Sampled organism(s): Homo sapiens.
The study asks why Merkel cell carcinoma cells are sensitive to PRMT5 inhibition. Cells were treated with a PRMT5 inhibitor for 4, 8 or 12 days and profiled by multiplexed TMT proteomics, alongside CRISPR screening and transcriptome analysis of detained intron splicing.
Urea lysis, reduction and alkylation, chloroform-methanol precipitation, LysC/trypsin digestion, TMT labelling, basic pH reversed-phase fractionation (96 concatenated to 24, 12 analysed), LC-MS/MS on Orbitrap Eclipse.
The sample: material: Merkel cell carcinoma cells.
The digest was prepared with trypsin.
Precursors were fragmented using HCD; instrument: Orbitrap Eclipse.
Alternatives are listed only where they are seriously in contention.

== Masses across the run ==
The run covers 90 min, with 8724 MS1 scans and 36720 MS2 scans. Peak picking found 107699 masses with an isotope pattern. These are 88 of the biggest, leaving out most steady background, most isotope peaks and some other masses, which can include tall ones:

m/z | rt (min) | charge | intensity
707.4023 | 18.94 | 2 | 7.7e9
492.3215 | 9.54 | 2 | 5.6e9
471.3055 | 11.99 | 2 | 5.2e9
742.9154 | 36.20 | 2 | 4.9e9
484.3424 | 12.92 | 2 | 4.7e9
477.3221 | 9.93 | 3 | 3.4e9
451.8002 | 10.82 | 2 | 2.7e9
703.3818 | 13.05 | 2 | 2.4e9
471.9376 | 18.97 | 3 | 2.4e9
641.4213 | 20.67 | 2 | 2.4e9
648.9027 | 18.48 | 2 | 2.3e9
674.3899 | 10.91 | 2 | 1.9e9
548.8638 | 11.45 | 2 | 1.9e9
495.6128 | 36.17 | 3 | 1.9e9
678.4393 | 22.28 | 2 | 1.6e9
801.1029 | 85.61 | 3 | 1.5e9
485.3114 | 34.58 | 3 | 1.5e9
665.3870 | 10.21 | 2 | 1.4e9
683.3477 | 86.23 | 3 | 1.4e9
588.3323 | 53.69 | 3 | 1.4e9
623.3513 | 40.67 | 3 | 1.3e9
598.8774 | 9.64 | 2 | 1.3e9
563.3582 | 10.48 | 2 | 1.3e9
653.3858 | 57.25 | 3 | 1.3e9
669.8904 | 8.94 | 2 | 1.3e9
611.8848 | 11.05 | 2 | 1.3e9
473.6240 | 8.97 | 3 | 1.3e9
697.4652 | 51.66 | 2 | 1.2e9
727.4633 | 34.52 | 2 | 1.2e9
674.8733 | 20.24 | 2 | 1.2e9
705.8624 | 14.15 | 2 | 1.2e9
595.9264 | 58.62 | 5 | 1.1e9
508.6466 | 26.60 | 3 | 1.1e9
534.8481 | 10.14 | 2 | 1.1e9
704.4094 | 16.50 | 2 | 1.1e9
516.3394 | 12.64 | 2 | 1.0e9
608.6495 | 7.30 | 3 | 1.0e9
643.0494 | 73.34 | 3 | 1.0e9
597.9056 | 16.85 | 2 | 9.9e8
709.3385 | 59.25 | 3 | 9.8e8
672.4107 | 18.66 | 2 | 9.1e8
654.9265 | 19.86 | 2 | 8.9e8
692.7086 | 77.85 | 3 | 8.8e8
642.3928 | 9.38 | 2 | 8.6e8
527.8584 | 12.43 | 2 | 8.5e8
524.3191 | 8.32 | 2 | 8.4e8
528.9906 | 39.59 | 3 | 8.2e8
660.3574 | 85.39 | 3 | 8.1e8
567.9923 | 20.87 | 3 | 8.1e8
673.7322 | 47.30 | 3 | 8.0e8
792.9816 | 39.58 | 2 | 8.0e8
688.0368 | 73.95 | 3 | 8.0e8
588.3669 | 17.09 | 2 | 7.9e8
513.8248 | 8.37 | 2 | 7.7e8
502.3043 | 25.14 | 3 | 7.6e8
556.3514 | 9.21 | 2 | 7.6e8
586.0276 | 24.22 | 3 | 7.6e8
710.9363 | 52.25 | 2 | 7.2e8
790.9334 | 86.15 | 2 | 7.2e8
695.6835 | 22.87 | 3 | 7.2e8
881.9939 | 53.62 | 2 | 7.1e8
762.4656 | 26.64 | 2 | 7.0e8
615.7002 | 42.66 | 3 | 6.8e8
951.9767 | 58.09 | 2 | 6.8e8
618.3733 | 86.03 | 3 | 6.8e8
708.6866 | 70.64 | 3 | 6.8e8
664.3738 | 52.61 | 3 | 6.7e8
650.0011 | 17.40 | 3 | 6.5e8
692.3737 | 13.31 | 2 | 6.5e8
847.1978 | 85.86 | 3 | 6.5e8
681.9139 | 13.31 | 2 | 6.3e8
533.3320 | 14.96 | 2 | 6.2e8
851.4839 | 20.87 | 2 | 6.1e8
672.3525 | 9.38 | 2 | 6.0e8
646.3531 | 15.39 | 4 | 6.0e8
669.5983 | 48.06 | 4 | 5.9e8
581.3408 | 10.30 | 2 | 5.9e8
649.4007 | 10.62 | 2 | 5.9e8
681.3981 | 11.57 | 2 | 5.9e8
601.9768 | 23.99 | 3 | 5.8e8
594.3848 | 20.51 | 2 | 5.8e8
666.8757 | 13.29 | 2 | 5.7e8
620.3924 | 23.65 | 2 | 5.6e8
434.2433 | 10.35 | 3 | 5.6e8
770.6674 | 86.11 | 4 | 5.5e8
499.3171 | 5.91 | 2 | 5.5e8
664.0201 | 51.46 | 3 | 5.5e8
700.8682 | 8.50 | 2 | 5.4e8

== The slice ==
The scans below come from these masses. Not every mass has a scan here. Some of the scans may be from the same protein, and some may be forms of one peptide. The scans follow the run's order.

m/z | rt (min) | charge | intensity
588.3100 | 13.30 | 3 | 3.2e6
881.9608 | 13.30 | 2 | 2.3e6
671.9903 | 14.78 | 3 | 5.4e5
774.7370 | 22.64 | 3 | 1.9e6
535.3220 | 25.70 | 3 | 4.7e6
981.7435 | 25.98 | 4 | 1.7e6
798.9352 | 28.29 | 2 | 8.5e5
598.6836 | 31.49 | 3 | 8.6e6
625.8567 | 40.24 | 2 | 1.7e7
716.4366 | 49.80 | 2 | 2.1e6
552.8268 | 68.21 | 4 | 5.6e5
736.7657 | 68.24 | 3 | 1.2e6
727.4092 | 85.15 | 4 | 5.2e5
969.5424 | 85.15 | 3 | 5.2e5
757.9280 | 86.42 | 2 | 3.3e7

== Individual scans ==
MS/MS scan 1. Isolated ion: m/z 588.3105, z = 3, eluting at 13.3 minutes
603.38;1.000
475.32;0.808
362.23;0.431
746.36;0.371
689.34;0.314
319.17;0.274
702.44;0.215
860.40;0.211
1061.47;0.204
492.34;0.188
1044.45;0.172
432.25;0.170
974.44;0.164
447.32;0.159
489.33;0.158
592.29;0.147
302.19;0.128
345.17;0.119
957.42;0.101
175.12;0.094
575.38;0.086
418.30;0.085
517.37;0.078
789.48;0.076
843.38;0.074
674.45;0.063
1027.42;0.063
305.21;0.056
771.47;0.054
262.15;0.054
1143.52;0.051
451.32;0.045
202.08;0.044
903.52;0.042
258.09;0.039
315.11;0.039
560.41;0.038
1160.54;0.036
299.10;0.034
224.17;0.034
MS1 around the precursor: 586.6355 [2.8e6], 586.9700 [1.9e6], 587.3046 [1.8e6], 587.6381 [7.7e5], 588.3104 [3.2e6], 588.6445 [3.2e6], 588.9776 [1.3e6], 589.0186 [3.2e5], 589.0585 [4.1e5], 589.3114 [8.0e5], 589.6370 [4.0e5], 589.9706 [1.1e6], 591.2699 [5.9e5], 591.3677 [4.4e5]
Peptide call: (tmtpro)-GIQVSNNGPC(cam)LGSR
Chance of being right: 0.99
Source protein: Long-chain-fatty-acid--CoA ligase 1 (ACSL1, P33121)
What each peak is: y1 +R = 175.12, y2 +S = 262.15, y3 +G = 319.17, y4 +L = 432.25, y5 +C(cam) = 592.29, y6 +P = 689.34, y6^2 = 345.17, y7 +G = 746.36, y8 +N = 860.40, y9 +N = 974.44, y10 +S = 1061.47, y11 +V = 1160.54, b1 +(tmtpro)-G = 362.23, b2 +I = 475.32, b3 +Q = 603.38, b4 +V = 702.44, b5 +S = 789.48, b6 +N = 903.52, y8-NH3 = 843.38, y9-NH3 = 957.42, y10-NH3 = 1044.45, y11-NH3 = 1143.52, b5-H2O = 771.47, a2 = 447.32, a3 = 575.38, a4 = 674.45, internal-SN = 202.08, internal-PC(cam) = 258.09, internal-GPC(cam) = 315.11, whole tag = 305.21

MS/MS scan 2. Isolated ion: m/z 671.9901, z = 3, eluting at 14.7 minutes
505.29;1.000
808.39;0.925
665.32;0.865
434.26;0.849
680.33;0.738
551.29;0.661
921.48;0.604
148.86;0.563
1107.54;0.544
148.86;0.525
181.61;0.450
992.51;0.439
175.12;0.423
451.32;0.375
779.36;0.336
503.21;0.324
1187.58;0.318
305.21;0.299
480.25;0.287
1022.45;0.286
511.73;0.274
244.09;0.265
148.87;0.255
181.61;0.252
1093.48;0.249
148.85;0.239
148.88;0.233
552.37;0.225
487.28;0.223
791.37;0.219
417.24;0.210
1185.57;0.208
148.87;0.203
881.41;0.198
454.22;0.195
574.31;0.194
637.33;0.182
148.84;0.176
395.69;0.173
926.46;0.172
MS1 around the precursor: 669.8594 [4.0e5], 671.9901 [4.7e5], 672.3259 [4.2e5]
Peptide call: (tmtpro)-EAC(cam)NQDALQEAGTFR
Chance of being right: 0.99
Source protein: E3 ubiquitin-protein ligase RNF213 (RNF213, Q63HN8)
What each peak is: y1 +R = 175.12, y4 +GTF = 480.25, y5 +A = 551.29, y6 +E = 680.33, y7 +Q = 808.39, y8 +L = 921.48, y9 +A = 992.51, y10 +D = 1107.54, b1 +(tmtpro)-E = 434.26, b2 +A = 505.29, b3 +C(cam) = 665.32, b4 +N = 779.36, b6 +QD = 1022.45, b7 +A = 1093.48, y7-NH3 = 791.37, y7-H2O^2 = 395.69, b2-H2O = 487.28, a3 = 637.33, internal-QD = 244.09, whole tag = 305.21

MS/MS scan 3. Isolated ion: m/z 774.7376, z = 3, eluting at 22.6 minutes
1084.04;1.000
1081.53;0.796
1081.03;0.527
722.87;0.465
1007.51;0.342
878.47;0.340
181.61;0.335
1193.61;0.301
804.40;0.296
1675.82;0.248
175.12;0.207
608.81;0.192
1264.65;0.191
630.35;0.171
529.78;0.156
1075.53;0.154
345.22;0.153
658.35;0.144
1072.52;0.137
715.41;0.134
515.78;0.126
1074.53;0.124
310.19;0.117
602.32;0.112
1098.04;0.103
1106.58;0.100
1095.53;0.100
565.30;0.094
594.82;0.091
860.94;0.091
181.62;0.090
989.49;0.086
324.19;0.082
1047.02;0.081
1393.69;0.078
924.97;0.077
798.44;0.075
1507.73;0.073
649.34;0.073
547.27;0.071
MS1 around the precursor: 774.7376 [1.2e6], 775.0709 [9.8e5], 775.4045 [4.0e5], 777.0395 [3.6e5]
Peptide call: (tmtpro)-GREPANEASVEYLQEVAR
Chance of being right: 0.99
Source protein: E3 ubiquitin-protein ligase RNF213 (RNF213, Q63HN8)
What each peak is: y1 +R = 175.12, y3 +VA = 345.22, y5 +QE = 602.32, y6 +L = 715.41, y7 +Y = 878.47, y8 +E = 1007.51, y9 +V = 1106.58, y10 +S = 1193.61, y11 +A = 1264.65, y12 +E = 1393.69, y13 +N = 1507.73, y15 +PA = 1675.82, b3^2 +(tmtpro)-GRE = 324.19, b7^2 = 529.78, b8^2 +A = 565.30, b9^2 +S = 608.81, b10^2 +V = 658.35, b11^2 +E = 722.87, b12^2 +Y = 804.40, b13^2 +L = 860.94, b14^2 +Q = 924.97, b15^2 +E = 989.49, b3-NH3 = 630.35, b5-NH3 = 798.44, b10-H2O^2 = 649.34

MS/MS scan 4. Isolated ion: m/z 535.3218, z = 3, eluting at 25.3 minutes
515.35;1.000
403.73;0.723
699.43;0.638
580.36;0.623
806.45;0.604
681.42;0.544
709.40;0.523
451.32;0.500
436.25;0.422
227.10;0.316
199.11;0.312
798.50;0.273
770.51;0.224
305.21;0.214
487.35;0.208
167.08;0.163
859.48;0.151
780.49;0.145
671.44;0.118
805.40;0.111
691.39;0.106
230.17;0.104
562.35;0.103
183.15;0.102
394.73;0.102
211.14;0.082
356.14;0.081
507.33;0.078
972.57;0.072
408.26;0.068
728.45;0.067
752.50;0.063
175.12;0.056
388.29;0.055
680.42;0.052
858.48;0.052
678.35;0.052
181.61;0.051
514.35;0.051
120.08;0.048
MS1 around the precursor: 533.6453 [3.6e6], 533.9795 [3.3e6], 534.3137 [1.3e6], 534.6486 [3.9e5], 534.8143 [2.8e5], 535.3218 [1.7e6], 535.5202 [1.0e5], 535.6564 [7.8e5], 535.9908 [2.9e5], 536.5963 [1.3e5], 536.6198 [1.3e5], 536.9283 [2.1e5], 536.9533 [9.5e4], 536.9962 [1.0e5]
Peptide call: (tmtpro)-PLPSVPEEK(tmtpro)
Chance of being right: 0.99
Source protein: Serine/threonine-protein kinase PAK 2 (PAK2, Q13177)
What each peak is: y1 +K(tmtpro) = 451.32, y2 +E = 580.36, y3 +E = 709.40, y4 +P = 806.45, y4^2 = 403.73, b2 +(tmtpro)-PL = 515.35, b4 +PS = 699.43, b5 +V = 798.50, y2-H2O = 562.35, y3-H2O = 691.39, y4-H2O^2 = 394.73, b4-H2O = 681.42, b5-H2O = 780.49, a2 = 487.35, a4 = 671.44, a5 = 770.51, internal-LP-CO = 183.15, internal-PE-CO = 199.11, internal-LP = 211.14, internal-PE = 227.10, internal-PEE = 356.14, whole tag = 305.21

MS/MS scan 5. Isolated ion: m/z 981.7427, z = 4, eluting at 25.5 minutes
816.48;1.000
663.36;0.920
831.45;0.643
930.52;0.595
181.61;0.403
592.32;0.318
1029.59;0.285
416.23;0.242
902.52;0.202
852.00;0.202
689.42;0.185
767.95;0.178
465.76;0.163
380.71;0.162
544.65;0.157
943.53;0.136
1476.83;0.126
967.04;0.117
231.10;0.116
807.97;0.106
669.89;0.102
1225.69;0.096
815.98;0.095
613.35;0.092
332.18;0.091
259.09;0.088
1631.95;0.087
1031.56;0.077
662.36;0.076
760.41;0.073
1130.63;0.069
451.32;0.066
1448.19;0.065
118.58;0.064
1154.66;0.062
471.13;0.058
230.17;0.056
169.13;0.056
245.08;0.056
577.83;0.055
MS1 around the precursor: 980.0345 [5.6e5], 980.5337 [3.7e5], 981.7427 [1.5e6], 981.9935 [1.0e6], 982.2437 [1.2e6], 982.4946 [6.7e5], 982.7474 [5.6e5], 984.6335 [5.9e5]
Peptide call: (tmtpro)-GTEAPAVVTEEEDDDEETAPPVIAPRPDHTK(tmtpro)
Chance of being right: 0.99
Source protein: Serine/threonine-protein kinase PAK 2 (PAK2, Q13177)
What each peak is: y1 +K(tmtpro) = 451.32, y3 +HT = 689.42, y7 = 1154.66, y7^2 = 577.83, y8 +A = 1225.69, y8^2 = 613.35, y9^2 +I = 669.89, y11^2 +PV = 767.95, y12 +P = 1631.95, y12^2 = 816.48, y12^3 = 544.65, y13^2 +A = 852.00, y14^2 +T = 902.52, y15^2 +E = 967.04, y16^2 +E = 1031.56, y23^2 = 1448.19, b3 +(tmtpro)-GTE = 592.32, b4 +A = 663.36, b5 +P = 760.41, b6 +A = 831.45, b7 +V = 930.52, b8 +V = 1029.59, b9 +T = 1130.63, y12-NH3^2 = 807.97, internal-TE = 231.10, internal-ED = 245.08, internal-EE = 259.09

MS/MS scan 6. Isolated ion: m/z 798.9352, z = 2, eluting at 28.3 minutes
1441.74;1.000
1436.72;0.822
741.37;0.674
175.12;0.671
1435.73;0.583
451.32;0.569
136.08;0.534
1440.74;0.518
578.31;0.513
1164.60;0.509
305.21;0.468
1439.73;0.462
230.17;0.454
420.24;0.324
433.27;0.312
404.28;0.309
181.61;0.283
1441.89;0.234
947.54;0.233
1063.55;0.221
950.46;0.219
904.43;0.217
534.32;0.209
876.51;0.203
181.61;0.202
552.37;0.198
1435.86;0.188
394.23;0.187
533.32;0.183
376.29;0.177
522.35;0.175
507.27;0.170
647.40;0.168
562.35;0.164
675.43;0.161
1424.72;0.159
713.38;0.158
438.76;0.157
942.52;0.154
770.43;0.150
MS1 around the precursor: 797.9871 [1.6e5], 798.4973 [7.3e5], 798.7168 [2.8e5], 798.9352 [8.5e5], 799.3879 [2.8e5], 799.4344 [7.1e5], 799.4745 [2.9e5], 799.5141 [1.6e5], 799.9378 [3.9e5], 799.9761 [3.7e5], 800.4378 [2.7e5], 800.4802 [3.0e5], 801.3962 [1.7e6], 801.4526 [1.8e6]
Peptide call: (tmtpro)-QTLSAAAVFNDR
Chance of being right: 0.99
Source protein: E3 ubiquitin-protein ligase RNF213 (RNF213, Q63HN8)
What each peak is: y1 +R = 175.12, y9 = 950.46, y10 +L = 1063.55, y11 +T = 1164.60, b1 +(tmtpro)-Q = 433.27, b2 +T = 534.32, b3 +L = 647.40, b6 +SAA = 876.51, b7 +A = 947.54, whole tag = 305.21

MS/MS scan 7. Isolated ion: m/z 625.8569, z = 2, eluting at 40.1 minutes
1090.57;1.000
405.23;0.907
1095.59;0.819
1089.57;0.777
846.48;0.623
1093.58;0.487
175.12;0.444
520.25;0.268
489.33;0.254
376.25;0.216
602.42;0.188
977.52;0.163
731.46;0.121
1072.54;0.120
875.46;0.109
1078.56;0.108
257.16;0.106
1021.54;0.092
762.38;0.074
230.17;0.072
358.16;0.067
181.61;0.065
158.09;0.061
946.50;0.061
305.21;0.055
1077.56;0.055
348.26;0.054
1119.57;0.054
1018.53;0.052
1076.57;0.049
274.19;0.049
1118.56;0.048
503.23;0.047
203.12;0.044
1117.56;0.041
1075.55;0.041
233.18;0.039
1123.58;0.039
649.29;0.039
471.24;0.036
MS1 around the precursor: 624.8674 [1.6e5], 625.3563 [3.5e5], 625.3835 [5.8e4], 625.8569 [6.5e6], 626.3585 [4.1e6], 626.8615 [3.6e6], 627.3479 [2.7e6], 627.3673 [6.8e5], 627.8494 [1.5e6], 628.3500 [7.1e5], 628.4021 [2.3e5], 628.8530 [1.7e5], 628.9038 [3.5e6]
Peptide call: (tmtpro)-AILEDMVR
Chance of being right: 0.99
Source protein: Long-chain-fatty-acid--CoA ligase 1 (ACSL1, P33121) (or a close relative)
What each peak is: y1 +R = 175.12, y2 +V = 274.19, y3 +M = 405.23, y4 +D = 520.25, y5 +E = 649.29, y6 +L = 762.38, y7 +I = 875.46, b1 +(tmtpro)-A = 376.25, b2 +I = 489.33, b3 +L = 602.42, b4 +E = 731.46, b5 +D = 846.48, b6 +M = 977.52, y1-NH3 = 158.09, y2-NH3 = 257.16, y4-NH3 = 503.23, a1 = 348.26, internal-LED = 358.16, internal-ILED = 471.24, whole tag = 305.21

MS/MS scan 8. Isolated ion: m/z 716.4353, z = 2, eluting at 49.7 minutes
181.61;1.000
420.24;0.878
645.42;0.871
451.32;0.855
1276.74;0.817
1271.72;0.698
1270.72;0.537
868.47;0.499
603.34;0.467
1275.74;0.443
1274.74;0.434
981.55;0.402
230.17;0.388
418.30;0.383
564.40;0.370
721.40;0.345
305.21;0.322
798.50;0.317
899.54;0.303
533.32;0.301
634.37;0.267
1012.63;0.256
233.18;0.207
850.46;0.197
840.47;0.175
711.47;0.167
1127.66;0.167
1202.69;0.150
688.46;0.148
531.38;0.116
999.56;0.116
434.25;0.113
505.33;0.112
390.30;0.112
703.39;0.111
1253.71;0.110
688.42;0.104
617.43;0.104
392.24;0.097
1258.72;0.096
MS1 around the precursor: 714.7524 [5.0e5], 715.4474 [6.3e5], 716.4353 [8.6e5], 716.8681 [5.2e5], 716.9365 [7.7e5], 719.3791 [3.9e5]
Peptide call: (tmtpro)-DITSFLK(tmtpro)
Chance of being right: 0.99
Source protein: Cytochrome P450 2U1 (CYP2U1, Q7Z449)
What each peak is: y1 +K(tmtpro) = 451.32, y2 +L = 564.40, y3 +F = 711.47, y4 +S = 798.50, y5 +T = 899.54, y6 +I = 1012.63, b1 +(tmtpro)-D = 420.24, b2 +I = 533.32, b3 +T = 634.37, b4 +S = 721.40, b5 +F = 868.47, b6 +L = 981.55, b4-H2O = 703.39, b5-H2O = 850.46, a1 = 392.24, a2 = 505.33, a5 = 840.47, whole tag = 305.21

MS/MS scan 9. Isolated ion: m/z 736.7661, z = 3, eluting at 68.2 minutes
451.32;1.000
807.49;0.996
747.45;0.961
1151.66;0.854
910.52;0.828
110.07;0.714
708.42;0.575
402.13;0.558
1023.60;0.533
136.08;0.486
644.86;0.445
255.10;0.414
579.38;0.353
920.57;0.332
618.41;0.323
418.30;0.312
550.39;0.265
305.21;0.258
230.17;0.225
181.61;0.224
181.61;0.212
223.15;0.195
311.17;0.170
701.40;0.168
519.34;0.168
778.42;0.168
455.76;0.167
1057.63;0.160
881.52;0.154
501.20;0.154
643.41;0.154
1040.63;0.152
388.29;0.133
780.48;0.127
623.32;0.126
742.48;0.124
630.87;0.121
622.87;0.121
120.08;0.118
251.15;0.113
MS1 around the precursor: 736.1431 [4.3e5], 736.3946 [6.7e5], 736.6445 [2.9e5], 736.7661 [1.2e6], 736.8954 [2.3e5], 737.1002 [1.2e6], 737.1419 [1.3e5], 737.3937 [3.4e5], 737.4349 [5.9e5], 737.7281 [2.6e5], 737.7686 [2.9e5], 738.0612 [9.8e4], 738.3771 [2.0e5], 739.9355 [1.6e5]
Peptide call: (tmtpro)-ITVEYLQHIVEQK(tmtpro)
Chance of being right: 0.99
Source protein: E3 ubiquitin-protein ligase RNF213 (RNF213, Q63HN8)
What each peak is: y1 +K(tmtpro) = 451.32, y2 +Q = 579.38, y3 +E = 708.42, y4 +V = 807.49, y5 +I = 920.57, y6 +H = 1057.63, b1 +(tmtpro)-I = 418.30, b2 +T = 519.34, b3 +V = 618.41, b4 +E = 747.45, b5 +Y = 910.52, b6 +L = 1023.60, b7 +Q = 1151.66, b8^2 +H = 644.86, b9^2 +I = 701.40, internal-HI-CO = 223.15, internal-HI = 251.15, immonium H = 110.07, immonium Y = 136.08, whole tag = 305.21

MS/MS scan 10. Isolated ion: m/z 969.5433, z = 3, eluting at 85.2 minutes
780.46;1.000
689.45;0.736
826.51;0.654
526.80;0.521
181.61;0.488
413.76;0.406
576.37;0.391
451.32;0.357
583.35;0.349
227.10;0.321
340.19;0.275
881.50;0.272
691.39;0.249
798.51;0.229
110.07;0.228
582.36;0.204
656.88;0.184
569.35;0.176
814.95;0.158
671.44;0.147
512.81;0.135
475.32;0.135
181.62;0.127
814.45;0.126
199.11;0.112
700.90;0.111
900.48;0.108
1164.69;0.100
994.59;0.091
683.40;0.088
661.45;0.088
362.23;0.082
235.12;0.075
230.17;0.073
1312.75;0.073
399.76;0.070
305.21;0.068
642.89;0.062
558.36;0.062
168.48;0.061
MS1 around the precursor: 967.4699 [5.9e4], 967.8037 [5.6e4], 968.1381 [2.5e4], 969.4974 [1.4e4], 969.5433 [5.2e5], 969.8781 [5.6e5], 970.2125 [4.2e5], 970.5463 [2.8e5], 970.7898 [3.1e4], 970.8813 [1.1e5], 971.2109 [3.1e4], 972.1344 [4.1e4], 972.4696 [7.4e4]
Peptide call: (tmtpro)-GITLHPELFSIDN(deam)GLLTPTMK(tmtpro)
Chance of being right: 0.95
Source protein: Long-chain-fatty-acid--CoA ligase 1 (ACSL1, P33121)
What each peak is: y1 +K(tmtpro) = 451.32, y2 +M = 582.36, y3 +T = 683.40, y4 +P = 780.46, y5 +T = 881.50, y6 +L = 994.59, y8 +GL = 1164.69, b1 +(tmtpro)-G = 362.23, b2 +I = 475.32, b3 +T = 576.37, b4 +L = 689.45, b5 +H = 826.51, b5^2 = 413.76, b7^2 +PE = 526.80, b8^2 +L = 583.35, b9 +F = 1312.75, b9^2 = 656.88, b12^2 +SID = 814.45, b14^2 +N(deam)G = 900.48, b3-H2O = 558.36, b4-H2O = 671.44, b10-H2O^2 = 691.39, a4 = 661.45, a5 = 798.51, internal-TP = 199.11, internal-PE = 227.10, internal-HP = 235.12, internal-PEL = 340.19, immonium H = 110.07, whole tag = 305.21, b12^2 M+1 = 814.95

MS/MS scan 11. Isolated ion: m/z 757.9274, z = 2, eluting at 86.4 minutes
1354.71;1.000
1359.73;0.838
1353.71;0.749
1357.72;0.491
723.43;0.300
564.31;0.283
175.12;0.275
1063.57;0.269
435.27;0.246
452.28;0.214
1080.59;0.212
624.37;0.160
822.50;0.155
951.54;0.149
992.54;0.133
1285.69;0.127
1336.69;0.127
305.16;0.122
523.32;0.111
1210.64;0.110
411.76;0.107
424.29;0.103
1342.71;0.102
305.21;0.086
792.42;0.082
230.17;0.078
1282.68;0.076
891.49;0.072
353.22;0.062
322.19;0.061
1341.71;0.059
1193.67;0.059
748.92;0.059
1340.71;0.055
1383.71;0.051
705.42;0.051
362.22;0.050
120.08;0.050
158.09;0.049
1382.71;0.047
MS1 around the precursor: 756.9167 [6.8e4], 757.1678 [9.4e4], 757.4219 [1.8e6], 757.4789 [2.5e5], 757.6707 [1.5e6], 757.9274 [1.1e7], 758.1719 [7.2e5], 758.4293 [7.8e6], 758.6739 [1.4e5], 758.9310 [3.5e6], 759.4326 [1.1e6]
Peptide call: (tmtpro)-FATVVEELFR
Chance of being right: 0.99
Source protein: Apoptosis regulator Bcl-2 (BCL2, P10415)
What each peak is: y1 +R = 175.12, y2 +F = 322.19, y3 +L = 435.27, y4 +E = 564.31, y6 +VE = 792.42, y7 +V = 891.49, y8 +T = 992.54, y9 +A = 1063.57, b1 +(tmtpro)-F = 452.28, b2 +A = 523.32, b3 +T = 624.37, b4 +V = 723.43, b5 +V = 822.50, b6 +E = 951.54, b7 +E = 1080.59, b8 +L = 1193.67, y1-NH3 = 158.09, y2-NH3 = 305.16, b4-H2O = 705.42, a1 = 424.29, parent-H2O^2 = 748.92, immonium F = 120.08, whole tag = 305.21

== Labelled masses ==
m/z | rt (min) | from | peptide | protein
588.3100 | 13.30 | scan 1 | (tmtpro)-GIQVSNNGPC(cam)LGSR | ACSL1
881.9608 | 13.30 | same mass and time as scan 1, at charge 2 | (tmtpro)-GIQVSNNGPC(cam)LGSR | ACSL1
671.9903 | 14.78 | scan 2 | (tmtpro)-EAC(cam)NQDALQEAGTFR | RNF213
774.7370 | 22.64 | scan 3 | (tmtpro)-GREPANEASVEYLQEVAR | RNF213
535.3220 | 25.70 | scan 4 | (tmtpro)-PLPSVPEEK(tmtpro) | PAK2
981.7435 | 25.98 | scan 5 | (tmtpro)-GTEAPAVVTEEEDDDEETAPPVIAPRPDHTK(tmtpro) | PAK2
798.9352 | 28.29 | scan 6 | (tmtpro)-QTLSAAAVFNDR | RNF213
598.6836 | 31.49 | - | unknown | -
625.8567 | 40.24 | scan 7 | (tmtpro)-AILEDMVR | ACSL1 (or a close relative)
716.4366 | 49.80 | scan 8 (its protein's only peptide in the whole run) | (tmtpro)-DITSFLK(tmtpro) | CYP2U1 (rests on one peptide)
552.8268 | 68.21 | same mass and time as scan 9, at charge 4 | (tmtpro)-ITVEYLQHIVEQK(tmtpro) | RNF213
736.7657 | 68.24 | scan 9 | (tmtpro)-ITVEYLQHIVEQK(tmtpro) | RNF213
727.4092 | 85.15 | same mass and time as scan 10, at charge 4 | (tmtpro)-GITLHPELFSIDN(deam)GLLTPTMK(tmtpro) | ACSL1
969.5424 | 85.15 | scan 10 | (tmtpro)-GITLHPELFSIDN(deam)GLLTPTMK(tmtpro) | ACSL1
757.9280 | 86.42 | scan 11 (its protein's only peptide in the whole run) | (tmtpro)-FATVVEELFR | BCL2 (rests on one peptide)

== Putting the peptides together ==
- Scans 1, 7 and 10: 3 peptides of Long-chain-fatty-acid--CoA ligase 1 (ACSL1, P33121). These scans cover residues 99-112, 633-640 and 655-675 of its 698 residues. 1 of the peptides could also come from a close relative.
- Scans 2, 3, 6 and 9: 4 peptides of E3 ubiquitin-protein ligase RNF213 (RNF213, Q63HN8). These scans cover residues 1972-1983, 3607-3621, 4214-4231 and 4747-4759 of its 5207 residues.
- Scans 4 and 5: 2 peptides of Serine/threonine-protein kinase PAK 2 (PAK2, Q13177). These scans cover residues 39-47 and 161-191 of its 524 residues.